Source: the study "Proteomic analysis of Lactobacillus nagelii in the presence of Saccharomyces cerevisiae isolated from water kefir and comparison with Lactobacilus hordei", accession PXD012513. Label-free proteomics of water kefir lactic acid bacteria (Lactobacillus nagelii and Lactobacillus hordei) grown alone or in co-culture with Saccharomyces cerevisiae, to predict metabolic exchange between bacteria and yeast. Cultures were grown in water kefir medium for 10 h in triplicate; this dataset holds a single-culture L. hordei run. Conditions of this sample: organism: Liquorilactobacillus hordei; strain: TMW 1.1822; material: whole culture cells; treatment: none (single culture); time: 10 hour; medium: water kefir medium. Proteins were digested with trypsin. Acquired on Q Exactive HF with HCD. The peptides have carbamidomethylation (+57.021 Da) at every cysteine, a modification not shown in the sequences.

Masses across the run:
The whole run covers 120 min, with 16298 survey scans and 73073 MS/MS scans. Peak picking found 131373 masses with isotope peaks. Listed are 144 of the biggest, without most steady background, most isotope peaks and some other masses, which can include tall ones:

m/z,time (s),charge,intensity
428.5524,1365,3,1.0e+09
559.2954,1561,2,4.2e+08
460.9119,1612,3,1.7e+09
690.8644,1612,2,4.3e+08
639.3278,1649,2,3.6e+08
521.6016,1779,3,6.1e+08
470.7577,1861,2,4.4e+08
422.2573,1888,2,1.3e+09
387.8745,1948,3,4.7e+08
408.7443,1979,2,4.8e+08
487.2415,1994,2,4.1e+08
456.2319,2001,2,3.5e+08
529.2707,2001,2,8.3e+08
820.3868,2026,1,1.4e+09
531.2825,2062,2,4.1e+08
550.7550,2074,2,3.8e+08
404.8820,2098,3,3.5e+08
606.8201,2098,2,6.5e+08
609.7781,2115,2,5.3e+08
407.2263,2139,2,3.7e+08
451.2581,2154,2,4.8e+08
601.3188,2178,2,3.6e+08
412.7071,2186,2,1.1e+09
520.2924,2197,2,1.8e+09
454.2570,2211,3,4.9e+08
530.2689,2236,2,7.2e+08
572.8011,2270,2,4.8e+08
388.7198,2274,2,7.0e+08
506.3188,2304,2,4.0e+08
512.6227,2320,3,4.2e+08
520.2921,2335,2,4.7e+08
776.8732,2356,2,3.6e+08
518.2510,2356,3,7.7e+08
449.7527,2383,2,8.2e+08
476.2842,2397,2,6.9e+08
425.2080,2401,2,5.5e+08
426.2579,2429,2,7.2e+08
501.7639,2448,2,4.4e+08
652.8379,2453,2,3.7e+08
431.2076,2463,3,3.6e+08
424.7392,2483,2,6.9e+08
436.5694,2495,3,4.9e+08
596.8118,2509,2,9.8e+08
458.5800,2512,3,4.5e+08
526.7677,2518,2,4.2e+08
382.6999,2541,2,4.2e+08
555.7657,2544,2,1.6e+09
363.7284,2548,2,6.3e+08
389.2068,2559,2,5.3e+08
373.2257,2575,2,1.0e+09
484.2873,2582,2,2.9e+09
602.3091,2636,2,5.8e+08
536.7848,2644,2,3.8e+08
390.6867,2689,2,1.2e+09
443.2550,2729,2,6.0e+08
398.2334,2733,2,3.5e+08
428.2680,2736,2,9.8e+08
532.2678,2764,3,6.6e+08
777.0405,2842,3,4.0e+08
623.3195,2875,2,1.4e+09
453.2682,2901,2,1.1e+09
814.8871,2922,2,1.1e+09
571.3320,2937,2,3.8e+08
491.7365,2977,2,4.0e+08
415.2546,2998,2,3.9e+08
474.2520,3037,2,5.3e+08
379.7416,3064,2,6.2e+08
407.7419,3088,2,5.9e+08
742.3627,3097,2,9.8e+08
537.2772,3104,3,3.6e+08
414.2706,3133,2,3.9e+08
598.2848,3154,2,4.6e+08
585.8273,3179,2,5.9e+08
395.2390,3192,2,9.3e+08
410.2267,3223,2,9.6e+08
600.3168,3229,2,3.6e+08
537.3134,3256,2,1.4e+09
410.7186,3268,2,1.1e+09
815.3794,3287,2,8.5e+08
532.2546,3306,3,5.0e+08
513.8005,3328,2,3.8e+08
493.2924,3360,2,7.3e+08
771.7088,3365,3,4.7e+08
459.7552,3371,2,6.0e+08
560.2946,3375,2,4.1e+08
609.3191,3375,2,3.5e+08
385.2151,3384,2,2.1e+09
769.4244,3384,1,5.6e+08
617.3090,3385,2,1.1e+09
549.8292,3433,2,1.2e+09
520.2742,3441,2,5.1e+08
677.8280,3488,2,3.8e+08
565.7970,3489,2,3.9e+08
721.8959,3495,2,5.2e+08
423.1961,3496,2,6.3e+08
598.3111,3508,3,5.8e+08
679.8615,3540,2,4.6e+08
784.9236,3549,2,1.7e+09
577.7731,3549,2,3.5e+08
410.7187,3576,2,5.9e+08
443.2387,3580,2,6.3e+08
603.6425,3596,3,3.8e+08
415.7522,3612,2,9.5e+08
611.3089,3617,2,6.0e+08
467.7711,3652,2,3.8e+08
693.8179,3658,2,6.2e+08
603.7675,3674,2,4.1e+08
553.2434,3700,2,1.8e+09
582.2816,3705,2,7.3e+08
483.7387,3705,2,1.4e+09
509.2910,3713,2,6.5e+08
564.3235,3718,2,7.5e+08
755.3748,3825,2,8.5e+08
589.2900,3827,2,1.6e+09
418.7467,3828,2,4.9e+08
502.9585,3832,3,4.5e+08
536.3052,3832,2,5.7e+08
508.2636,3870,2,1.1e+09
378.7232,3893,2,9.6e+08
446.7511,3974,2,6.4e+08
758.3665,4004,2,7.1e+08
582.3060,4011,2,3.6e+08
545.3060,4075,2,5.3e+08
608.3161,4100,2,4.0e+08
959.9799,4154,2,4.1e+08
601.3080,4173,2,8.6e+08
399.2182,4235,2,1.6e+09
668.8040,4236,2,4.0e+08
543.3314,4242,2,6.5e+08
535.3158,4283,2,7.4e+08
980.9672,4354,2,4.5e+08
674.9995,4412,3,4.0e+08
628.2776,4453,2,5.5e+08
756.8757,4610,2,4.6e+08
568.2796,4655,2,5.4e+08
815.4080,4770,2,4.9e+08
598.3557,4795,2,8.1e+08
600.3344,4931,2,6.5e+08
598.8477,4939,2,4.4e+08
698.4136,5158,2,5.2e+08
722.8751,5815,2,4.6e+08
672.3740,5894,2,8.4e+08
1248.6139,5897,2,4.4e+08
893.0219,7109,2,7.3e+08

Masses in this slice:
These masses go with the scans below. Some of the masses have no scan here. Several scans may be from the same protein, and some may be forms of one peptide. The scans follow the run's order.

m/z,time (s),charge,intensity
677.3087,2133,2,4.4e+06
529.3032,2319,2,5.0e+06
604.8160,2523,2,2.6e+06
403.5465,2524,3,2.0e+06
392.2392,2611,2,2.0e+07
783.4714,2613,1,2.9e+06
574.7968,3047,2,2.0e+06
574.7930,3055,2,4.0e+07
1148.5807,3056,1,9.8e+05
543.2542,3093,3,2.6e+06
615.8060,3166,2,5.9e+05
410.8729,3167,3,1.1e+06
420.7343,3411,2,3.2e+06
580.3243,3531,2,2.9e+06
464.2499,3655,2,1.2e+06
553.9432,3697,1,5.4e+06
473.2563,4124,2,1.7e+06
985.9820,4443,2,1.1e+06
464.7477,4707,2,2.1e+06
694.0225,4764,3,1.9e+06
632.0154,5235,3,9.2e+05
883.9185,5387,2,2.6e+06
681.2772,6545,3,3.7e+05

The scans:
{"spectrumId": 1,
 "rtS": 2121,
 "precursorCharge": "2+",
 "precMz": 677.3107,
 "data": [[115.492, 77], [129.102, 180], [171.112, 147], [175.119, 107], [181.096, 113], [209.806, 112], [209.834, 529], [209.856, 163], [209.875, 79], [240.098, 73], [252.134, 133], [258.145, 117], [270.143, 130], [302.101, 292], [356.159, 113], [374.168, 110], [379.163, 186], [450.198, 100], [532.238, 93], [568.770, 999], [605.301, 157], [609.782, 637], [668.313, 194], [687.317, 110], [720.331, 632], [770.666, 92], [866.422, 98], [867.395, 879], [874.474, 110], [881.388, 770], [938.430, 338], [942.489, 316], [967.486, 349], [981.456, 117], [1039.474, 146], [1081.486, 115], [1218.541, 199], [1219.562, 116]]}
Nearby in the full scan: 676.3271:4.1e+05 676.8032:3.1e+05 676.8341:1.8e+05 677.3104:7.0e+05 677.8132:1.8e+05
Identified fragments: y1 175.119; y5 687.317; y7 881.388; y9 1081.486; b4 374.168; b4-H2O 356.159; parent-H2O++ 668.313
Ranking:
* SANTVGHYDAYR	0.70

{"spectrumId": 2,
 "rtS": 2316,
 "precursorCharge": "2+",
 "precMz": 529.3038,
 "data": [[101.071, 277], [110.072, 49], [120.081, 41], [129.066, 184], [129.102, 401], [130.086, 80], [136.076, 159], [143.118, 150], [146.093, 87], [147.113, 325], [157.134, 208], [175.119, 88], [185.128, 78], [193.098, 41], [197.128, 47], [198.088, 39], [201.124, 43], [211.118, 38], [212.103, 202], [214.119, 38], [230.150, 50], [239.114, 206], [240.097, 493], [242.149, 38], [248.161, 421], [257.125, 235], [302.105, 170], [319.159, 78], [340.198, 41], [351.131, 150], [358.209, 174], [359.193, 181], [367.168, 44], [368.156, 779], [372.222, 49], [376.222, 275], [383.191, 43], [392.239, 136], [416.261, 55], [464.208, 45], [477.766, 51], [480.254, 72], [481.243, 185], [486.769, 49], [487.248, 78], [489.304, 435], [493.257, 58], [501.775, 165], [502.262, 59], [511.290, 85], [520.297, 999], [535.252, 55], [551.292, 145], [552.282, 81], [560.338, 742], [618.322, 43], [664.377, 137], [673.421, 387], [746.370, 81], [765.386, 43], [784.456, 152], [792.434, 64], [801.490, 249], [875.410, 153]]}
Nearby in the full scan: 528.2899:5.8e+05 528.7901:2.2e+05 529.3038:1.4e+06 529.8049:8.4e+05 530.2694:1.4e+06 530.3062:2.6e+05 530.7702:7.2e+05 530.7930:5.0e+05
Identified fragments: y1 147.113; y2 248.161; y3 376.222; y4 489.304; y5 560.338; y6 673.421; y7 801.490; b2 257.125; y1-H2O 129.102; y1-NH3 130.086; y2-H2O 230.150; y3-H2O 358.209; y3-NH3 359.193; y7-NH3 784.456; y7-H2O++ 392.239; b2-H2O 239.114; b2-NH3 240.097; b3-H2O 367.168; b3-NH3 368.156; b4-H2O 480.254; b4-NH3 481.243; b5-H2O 551.292; b5-NH3 552.282; b6-H2O 664.377; b7-H2O 792.434; a1 101.071; parent-H2O++ 520.297; int LA-CO 157.134; int LA 185.128; int QL 242.149
Ranking:
* QQQLALQTK	0.99

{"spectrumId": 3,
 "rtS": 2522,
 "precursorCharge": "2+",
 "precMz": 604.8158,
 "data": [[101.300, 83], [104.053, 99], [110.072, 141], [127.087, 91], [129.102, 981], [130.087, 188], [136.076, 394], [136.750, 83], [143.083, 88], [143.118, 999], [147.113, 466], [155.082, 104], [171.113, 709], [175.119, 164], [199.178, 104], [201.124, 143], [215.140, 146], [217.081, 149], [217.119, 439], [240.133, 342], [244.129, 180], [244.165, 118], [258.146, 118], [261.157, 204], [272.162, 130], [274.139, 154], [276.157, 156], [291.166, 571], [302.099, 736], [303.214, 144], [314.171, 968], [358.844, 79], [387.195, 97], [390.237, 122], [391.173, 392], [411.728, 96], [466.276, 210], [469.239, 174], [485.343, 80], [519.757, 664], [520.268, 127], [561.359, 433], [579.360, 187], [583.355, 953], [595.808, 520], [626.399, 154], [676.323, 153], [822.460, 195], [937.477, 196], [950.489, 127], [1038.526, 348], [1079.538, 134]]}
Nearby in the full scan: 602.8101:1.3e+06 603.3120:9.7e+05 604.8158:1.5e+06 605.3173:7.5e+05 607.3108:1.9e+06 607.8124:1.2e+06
Identified fragments: y1 147.113; y2 303.214; y3 466.276; y4 579.360; y6 822.460; y6++ 411.728; y7 937.477; y7++ 469.239; y8 1038.526; y8++ 519.757; b2 171.113; b3 272.162; b4 387.195; y1-H2O 129.102; y1-NH3 130.087; a2 143.118; a3 244.165; parent-H2O++ 595.808; Imm-Y 136.076
Ranking:
* GLTDNEIYRK	0.99

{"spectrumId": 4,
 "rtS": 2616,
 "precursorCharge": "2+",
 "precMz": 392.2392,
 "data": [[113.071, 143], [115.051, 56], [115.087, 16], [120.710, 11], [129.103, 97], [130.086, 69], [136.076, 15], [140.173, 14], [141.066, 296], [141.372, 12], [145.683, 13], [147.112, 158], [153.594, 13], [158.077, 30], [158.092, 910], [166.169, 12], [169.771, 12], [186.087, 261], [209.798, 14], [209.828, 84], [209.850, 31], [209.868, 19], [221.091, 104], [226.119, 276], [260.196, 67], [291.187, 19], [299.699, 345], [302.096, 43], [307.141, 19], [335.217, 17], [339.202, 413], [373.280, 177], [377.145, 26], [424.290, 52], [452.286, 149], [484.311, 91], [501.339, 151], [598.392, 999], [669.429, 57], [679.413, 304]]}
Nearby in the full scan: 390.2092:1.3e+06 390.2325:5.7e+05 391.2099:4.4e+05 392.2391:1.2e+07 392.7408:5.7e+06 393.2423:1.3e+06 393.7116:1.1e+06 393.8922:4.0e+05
Identified fragments: y1 147.112; y2 260.196; y3 373.280; y4 501.339; y5 598.392; y5++ 299.699; y6 669.429; y6++ 335.217; b2 186.087; y1-H2O 129.103; y1-NH3 130.086; y4-NH3 484.311; y5-NH3++ 291.187; a2 158.092; int PQ 226.119; int PQL 339.202; int PQLL 452.286
Ranking:
* NAPQLLK	0.99

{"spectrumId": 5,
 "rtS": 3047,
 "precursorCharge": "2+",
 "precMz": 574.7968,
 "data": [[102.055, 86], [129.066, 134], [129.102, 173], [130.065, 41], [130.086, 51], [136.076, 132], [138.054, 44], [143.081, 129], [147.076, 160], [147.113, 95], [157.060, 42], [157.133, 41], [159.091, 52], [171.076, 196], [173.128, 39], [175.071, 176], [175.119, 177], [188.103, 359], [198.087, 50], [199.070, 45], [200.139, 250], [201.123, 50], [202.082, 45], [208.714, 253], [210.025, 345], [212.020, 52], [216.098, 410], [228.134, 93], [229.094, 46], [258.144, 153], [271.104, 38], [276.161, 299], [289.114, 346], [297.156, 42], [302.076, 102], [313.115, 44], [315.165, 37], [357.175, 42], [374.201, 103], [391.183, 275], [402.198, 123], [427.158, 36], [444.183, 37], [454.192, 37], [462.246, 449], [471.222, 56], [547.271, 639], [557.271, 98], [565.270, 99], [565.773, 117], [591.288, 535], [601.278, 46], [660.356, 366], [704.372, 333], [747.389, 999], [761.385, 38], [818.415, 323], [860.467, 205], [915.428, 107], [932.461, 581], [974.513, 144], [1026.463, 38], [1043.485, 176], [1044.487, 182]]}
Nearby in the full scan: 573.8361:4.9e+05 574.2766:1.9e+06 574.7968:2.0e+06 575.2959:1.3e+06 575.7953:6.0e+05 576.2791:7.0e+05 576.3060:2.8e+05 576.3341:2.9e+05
Identified fragments: y1 147.113; y3 391.183; y5 547.271; y6 660.356; y7 747.389; y7++ 374.201; y8 860.467; y9 974.513; b2 175.071; b3 289.114; b4 402.198; y1-H2O 129.102; y1-NH3 130.086; y2-H2O 258.144; b2-H2O 157.060; b3-H2O 271.104; b5-H2O 471.222; a2 147.076; int SNL-H2O 297.156; int SNL 315.165; Imm-E 102.055
Ranking:
* SSNLSIGVDEK	0.90

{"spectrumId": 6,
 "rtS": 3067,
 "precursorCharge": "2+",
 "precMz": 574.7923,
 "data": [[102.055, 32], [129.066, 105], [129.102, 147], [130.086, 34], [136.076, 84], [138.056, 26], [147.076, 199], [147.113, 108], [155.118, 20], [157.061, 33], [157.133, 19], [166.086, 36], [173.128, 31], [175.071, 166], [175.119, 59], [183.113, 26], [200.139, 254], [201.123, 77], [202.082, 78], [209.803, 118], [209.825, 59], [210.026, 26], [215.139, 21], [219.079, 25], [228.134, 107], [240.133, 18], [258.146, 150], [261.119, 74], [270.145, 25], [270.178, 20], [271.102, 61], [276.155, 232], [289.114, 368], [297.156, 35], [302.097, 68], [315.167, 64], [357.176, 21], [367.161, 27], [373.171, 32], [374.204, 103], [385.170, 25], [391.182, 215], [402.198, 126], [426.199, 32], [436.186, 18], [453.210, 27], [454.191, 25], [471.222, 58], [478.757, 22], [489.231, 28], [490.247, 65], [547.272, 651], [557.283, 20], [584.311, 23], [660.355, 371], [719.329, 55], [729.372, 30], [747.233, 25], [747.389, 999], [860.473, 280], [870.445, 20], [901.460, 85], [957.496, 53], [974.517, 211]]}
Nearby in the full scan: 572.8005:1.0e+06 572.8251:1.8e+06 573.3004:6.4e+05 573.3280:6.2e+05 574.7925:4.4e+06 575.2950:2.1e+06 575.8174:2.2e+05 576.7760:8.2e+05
The same precursor as scan 5 and at about the same time. Recurring here: that scan's b4, y1, y3, y5, y6, y7, y8 and y9.
Identified fragments: y1 147.113; y2 276.155; y3 391.182; y4 490.247; y5 547.272; y6 660.355; y7 747.389; y8 860.473; y9 974.517; b2 175.071; b3 289.114; b4 402.198; b5 489.231; y1-H2O 129.102; y1-NH3 130.086; y2-H2O 258.146; y3-H2O 373.171; y7-H2O 729.372; y9-NH3 957.496; y9-H2O++ 478.757; b2-H2O 157.061; b3-H2O 271.102; b4-NH3 385.170; b5-H2O 471.222; a2 147.076; a3 261.119; a4 374.204; int LS-CO 173.128; int LS-H2O 183.113; int NL-CO 200.139; int LS 201.123; int SN 202.082; int NL 228.134; int SNL-H2O 297.156; int SNL 315.167; Imm-E 102.055
Ranking:
* SSNLSIGVDEK	0.99

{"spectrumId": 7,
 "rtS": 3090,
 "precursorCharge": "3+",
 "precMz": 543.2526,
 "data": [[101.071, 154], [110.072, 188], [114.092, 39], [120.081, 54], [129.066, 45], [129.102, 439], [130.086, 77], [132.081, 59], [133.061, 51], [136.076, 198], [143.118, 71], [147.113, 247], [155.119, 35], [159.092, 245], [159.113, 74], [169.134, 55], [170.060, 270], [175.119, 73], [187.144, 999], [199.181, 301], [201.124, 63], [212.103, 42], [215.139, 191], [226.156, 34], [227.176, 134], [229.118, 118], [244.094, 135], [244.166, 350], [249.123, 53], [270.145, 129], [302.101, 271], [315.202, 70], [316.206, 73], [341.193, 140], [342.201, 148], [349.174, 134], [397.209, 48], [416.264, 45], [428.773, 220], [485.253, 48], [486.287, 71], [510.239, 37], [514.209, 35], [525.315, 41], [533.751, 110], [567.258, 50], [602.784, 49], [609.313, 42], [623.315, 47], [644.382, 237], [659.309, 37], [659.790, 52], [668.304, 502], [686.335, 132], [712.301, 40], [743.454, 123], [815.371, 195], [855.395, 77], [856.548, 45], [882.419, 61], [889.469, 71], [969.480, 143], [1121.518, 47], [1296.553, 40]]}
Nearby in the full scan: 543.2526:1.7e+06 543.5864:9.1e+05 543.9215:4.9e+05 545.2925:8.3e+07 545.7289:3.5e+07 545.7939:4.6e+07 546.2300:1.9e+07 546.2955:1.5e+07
Identified fragments: nothing assigned
Ranking: no reliable match

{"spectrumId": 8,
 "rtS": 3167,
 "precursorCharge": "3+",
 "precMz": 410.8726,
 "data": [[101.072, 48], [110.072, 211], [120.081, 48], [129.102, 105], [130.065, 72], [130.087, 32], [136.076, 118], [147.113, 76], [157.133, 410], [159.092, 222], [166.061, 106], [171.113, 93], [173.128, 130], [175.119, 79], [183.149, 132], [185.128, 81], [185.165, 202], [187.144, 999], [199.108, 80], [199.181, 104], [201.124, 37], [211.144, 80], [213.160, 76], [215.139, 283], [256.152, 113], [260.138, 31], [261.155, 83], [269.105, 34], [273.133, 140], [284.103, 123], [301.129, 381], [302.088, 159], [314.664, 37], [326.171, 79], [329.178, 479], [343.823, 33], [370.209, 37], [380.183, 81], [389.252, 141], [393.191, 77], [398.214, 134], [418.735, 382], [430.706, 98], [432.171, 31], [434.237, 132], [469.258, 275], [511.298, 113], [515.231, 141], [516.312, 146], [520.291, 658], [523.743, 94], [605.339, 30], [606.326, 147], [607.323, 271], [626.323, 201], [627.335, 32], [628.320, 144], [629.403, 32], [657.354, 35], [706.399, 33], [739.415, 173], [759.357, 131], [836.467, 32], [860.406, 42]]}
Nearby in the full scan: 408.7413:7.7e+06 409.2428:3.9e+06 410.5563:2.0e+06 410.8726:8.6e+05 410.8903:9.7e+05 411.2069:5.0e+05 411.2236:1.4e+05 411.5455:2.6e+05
Identified fragments: y1 175.119; y4 434.237; y6 628.320; y6++ 314.664; y7 759.357; y7++ 380.183; y8 860.406; y8++ 430.706; y9++ 523.743; b2 185.128; y9-NH3++ 515.231; a2 157.133; Imm-H 110.072; Imm-W 159.092
Ranking:
* AIWTMGHATSR	0.99

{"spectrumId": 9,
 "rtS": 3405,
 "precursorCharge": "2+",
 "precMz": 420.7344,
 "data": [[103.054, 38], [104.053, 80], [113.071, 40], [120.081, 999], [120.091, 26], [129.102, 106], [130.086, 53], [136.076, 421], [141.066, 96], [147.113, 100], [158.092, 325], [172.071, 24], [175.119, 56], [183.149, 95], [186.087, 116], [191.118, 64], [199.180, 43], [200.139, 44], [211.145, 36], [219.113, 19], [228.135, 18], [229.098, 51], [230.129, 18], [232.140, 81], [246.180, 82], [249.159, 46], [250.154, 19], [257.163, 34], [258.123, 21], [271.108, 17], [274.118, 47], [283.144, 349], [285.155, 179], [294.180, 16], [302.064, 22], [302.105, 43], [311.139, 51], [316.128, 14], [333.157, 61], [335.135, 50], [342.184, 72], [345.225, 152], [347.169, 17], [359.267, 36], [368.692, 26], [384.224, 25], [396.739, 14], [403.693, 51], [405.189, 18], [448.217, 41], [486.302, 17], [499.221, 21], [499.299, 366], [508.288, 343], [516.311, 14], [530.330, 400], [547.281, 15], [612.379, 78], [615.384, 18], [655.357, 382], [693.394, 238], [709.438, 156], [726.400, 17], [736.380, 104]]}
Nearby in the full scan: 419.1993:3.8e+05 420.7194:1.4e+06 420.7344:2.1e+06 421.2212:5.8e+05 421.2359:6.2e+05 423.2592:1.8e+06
Identified fragments: y1 147.113; y2 246.180; y3 359.267; y5 530.330; y6 693.394; b2 311.139; y1-H2O 129.102; y1-NH3 130.086; a2 283.144; int GN 172.071; int NL-CO 200.139; int NL 228.135; int GNL 285.155; int YGN 335.135; int GNLV 384.224; int YGNL 448.217; Imm-F 120.081; Imm-Y 136.076
Ranking:
* FYGNLVK	0.98
Likely co-fragmented peptide: NAFYIGR/2 at m/z 420.72, with y1 175.119; b2 186.087; y2 232.140; b3 333.157; y3 345.225; y4 508.288; y5 655.357

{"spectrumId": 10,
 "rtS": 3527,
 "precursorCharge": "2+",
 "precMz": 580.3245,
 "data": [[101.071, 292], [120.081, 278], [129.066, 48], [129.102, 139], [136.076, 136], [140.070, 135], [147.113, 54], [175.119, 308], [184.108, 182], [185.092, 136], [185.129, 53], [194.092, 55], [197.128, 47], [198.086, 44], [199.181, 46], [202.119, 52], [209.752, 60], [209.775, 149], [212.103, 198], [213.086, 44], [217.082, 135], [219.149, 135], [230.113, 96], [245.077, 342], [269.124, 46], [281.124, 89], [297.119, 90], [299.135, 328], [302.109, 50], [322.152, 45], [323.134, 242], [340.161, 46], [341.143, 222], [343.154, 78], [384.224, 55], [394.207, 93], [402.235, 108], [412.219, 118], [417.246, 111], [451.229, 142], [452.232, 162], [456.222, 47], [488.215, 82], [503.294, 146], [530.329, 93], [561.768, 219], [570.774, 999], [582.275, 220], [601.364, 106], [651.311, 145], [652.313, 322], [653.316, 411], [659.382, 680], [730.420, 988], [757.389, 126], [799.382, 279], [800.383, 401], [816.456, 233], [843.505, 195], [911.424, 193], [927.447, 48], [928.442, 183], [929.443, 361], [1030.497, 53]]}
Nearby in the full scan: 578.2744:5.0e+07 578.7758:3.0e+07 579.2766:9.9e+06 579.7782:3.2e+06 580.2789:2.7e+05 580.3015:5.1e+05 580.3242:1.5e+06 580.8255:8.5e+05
Identified fragments: y1 175.119; y4 503.294; y6 659.382; y7 730.420; y8 843.505; b2 129.066; b3-H2O 198.086; b4-H2O 299.135; b5-H2O 412.219; a2 101.071
Ranking:
* AGSTIAGVIQSR	0.98

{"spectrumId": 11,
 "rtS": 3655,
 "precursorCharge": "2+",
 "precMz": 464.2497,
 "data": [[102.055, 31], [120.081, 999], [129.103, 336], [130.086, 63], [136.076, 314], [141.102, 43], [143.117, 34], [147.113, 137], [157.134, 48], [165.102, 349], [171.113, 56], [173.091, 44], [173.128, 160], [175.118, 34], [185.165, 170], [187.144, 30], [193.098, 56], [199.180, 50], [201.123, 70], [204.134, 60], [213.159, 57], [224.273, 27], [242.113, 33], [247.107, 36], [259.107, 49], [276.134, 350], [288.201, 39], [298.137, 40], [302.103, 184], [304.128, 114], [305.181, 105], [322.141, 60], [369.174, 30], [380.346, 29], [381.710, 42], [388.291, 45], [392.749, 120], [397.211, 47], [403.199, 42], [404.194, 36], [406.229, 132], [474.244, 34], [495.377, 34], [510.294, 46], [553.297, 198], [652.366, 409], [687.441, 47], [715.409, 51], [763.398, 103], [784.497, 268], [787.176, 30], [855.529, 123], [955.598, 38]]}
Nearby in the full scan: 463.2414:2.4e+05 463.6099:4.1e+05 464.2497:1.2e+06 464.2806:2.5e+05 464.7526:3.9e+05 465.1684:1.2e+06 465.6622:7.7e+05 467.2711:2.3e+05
Identified fragments: y1 147.113; y2 204.134; y3 305.181; y4 406.229; y5 553.297; y6 652.366; b2 276.134; y1-H2O 129.103; y1-NH3 130.086; y7-NH3 763.398; y7-H2O++ 381.710; b2-NH3 259.107; Imm-F 120.081
Ranking:
* FQVFTTGK	0.99
Likely co-fragmented peptide: IGYTVAPAEVIKK/3 at m/z 463.61, with b2 171.113; y3 388.291; y6 687.441; y7 784.497; y8 855.529

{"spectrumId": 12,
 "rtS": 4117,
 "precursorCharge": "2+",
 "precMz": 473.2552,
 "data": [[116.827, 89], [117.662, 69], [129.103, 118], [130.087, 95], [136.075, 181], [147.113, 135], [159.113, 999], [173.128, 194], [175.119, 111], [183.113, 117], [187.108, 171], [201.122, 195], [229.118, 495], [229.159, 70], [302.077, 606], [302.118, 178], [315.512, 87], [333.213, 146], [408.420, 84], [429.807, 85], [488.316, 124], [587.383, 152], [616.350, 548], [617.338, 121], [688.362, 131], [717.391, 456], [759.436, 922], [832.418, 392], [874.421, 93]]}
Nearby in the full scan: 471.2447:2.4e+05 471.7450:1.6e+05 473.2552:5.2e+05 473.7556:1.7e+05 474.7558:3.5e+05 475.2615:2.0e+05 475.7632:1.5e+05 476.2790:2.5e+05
Identified fragments: y1 147.113; y3 333.213; y5 616.350; y6 717.391; y7 832.418; b2 229.118; y1-H2O 129.103; y1-NH3 130.087; a2 201.122
Ranking:
* IDTPWSVK	0.99

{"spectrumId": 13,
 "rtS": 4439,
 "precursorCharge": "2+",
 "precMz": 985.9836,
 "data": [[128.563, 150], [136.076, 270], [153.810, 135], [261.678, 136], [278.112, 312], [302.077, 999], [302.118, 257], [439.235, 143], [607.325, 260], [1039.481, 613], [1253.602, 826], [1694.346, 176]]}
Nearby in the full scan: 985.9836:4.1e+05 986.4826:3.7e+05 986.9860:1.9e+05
Identified fragments: y3 439.235; y9 1039.481; y11 1253.602; b2 278.112; Imm-Y 136.076
Ranking:
* YNLGNGVTINSADNVYTR	0.60

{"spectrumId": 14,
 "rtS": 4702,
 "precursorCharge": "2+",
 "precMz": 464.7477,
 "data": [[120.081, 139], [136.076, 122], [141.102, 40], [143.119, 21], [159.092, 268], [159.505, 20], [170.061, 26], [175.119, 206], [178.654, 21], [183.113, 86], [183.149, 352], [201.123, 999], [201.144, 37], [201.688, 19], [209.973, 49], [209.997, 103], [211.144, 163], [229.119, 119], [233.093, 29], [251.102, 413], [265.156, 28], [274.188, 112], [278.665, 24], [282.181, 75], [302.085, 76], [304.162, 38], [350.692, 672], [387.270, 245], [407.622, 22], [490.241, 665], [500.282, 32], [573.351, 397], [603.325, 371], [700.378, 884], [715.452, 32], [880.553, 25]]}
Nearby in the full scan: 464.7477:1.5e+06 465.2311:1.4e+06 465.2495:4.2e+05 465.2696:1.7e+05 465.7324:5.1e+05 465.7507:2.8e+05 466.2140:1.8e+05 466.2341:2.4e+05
Identified fragments: y1 175.119; y2 304.162; y3 490.241; y4 603.325; y5 700.378; y5++ 350.692; b2 229.119; a2 201.123; int LP-CO 183.149; int LP 211.144; Imm-W 159.092
Ranking:
* DLPLWER	0.99

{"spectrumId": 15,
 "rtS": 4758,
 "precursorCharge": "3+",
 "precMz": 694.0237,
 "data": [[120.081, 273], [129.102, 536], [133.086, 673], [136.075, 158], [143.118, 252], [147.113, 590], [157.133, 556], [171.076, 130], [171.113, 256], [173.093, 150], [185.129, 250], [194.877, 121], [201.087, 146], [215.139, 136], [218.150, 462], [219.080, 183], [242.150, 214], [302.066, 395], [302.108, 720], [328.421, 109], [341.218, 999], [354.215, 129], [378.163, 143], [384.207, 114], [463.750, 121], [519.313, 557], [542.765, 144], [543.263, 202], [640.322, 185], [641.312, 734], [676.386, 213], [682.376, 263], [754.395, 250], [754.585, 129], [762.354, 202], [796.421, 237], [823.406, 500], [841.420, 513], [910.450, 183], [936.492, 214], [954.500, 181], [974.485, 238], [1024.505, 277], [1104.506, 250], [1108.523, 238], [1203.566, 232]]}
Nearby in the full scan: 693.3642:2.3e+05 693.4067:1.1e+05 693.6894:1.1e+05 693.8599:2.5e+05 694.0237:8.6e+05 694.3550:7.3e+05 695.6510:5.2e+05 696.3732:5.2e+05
Identified fragments: y1 147.113; y2 218.150; y5 519.313; y6 682.376; y7 796.421; y9 1024.505; b2 201.087; b8 841.420; b9 954.500; y1-H2O 129.102; y10-NH3 1108.523; b8-H2O 823.406; b9-H2O 936.492; a2 173.093; int LA-CO 157.133; int LA 185.129; int IT 215.139; Imm-F 120.081; Imm-Y 136.075
Ranking:
* AEGFHVISITNNNYSTLAK isolated at M+1	0.99

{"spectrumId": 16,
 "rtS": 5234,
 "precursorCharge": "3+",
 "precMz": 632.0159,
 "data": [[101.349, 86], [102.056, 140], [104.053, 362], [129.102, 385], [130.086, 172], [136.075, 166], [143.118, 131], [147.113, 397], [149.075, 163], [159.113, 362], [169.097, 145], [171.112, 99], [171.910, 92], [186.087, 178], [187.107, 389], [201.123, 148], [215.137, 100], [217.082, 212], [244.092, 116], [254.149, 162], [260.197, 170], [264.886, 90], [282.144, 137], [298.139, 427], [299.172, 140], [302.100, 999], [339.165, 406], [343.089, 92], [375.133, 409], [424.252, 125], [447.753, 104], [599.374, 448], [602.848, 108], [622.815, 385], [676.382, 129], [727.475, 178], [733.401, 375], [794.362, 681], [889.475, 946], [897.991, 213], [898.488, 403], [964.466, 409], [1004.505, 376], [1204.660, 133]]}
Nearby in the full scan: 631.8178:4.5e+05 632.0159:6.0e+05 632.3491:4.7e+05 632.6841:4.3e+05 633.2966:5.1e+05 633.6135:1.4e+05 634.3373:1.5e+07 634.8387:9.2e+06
Identified fragments: y1 147.113; y2 260.197; y5 599.374; y6 727.475; y10++ 602.848; y11++ 676.382; y12++ 733.401; y15++ 897.991; b2 187.107; y1-H2O 129.102; y1-NH3 130.086; y15-NH3++ 889.475; b2-H2O 169.097; b3-H2O 298.139; a2 159.113; Imm-E 102.056; Imm-Y 136.075; y15++ isotope 898.488
Ranking:
* VSELNFSYNIKPEIIK	0.99

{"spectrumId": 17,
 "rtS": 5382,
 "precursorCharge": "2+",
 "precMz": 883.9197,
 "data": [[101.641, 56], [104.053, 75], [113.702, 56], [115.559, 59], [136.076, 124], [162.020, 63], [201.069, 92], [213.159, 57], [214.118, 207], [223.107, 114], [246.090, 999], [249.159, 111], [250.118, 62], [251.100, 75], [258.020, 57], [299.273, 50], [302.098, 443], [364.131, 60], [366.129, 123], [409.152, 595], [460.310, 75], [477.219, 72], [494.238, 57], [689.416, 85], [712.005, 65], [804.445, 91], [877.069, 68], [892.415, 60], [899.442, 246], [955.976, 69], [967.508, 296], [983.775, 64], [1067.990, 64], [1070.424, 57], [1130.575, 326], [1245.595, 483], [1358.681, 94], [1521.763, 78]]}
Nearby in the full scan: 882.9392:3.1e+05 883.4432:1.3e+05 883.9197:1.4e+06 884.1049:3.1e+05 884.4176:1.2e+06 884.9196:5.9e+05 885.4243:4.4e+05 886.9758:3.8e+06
Identified fragments: y4 460.310; y6 689.416; y7 804.445; y8 967.508; y9 1130.575; y10 1245.595; y11 1358.681; b2 246.090; b3 409.152; int LV 213.159; Imm-M 104.053; Imm-Y 136.076
Ranking:
* MNYLDYYDTQTLVK	0.99

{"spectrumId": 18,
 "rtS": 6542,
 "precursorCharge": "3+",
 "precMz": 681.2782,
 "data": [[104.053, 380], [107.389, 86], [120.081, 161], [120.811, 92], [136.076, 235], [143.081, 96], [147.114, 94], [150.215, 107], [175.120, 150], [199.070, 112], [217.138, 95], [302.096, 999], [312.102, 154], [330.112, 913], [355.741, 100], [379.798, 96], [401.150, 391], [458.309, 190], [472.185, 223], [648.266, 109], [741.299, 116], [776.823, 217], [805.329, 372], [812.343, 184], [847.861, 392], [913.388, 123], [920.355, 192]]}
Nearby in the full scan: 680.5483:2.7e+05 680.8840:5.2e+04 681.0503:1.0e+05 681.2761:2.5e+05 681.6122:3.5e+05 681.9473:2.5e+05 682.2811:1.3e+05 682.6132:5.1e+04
Identified fragments: y1 175.120; y6 805.329; y7 920.355; y10++ 648.266; y12++ 741.299; y13++ 776.823; y14++ 812.343; y15++ 847.861; y16++ 913.388; b2-H2O 199.070; b3-H2O 330.112; b4-H2O 401.150; b5-H2O 472.185; int AA 143.081; Imm-M 104.053; Imm-F 120.081
Ranking:
* ESMAAAADDLFDHMCAMR	0.99

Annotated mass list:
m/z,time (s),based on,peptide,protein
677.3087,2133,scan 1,SANTVGHYDAYR (uncertain),"site-specific DNA-methyltransferase (adenine-specific) (A0A3S6QST4), if the peptide is right"
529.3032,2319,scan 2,QQQLALQTK,SIS domain-containing protein (A0A3Q8CAY7)
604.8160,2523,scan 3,GLTDNEIYRK,Peptide ABC transporter permease (A0A3Q8C9G3)
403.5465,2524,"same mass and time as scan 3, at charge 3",GLTDNEIYRK,Peptide ABC transporter permease (A0A3Q8C9G3)
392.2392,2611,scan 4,NAPQLLK,Xanthine/uracil permease (A0A3S6QQL7)
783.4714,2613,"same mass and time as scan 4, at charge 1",NAPQLLK,Xanthine/uracil permease (A0A3S6QQL7)
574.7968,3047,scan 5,SSNLSIGVDEK,Xanthine/uracil permease (A0A3S6QQL7)
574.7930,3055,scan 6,SSNLSIGVDEK,Xanthine/uracil permease (A0A3S6QQL7)
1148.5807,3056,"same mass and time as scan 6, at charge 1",SSNLSIGVDEK,Xanthine/uracil permease (A0A3S6QQL7)
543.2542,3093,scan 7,unknown,-
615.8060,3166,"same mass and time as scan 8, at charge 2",AIWTMGHATSR,Transcriptional regulator (A0A3Q8CAT4)
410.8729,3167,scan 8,AIWTMGHATSR,Transcriptional regulator (A0A3Q8CAT4)
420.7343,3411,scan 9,FYGNLVK,Peptide ABC transporter permease (A0A3Q8C9G3)
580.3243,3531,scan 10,AGSTIAGVIQSR,Transcriptional regulator (A0A3Q8CAT4)
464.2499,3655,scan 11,FQVFTTGK,site-specific DNA-methyltransferase (adenine-specific) (A0A3S6QST4)
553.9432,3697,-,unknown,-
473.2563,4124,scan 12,IDTPWSVK,Peptide ABC transporter permease (A0A3Q8C9G3)
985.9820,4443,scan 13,YNLGNGVTINSADNVYTR (uncertain),"Peptide ABC transporter permease (A0A3Q8C9G3), if the peptide is right"
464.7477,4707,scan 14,DLPLWER,Peptide ABC transporter permease (A0A3Q8C9G3)
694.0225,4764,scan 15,AEGFHVISITNNNYSTLAK isolated at M+1,SIS domain-containing protein (A0A3Q8CAY7)
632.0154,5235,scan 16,VSELNFSYNIKPEIIK,SIS domain-containing protein (A0A3Q8CAY7)
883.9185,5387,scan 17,MNYLDYYDTQTLVK,Peptide ABC transporter permease (A0A3Q8C9G3)
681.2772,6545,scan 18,ESMAAAADDLFDHMCAMR,Transcriptional regulator (A0A3Q8CAT4)

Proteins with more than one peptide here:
- Scans 2, 15 and 16: 3 peptides of SIS domain-containing protein (BSQ49_01205, A0A3Q8CAY7, Liquorilactobacillus hordei). These scans cover residues 65-73 and 185-219 of its 244 residues.
- Scans 3, 9, 12, 14 and 17: 5 peptides of Peptide ABC transporter permease (BSQ49_05395, A0A3Q8C9G3, Liquorilactobacillus hordei). These scans cover residues 64-77, 125-131, 135-149 and 399-408 of its 498 residues. Scan 13 may belong here too.
- Scans 4, 5 and 6: 2 peptides of Xanthine/uracil permease (BSQ49_09045, A0A3S6QQL7, Liquorilactobacillus hordei). These scans cover residues 9-19 and 411-417 of its 441 residues.
- Scans 8, 10 and 18: 3 peptides of Transcriptional regulator (BSQ49_12015, A0A3Q8CAT4, Liquorilactobacillus hordei). These scans cover residues 19-29 and 78-107 of its 143 residues.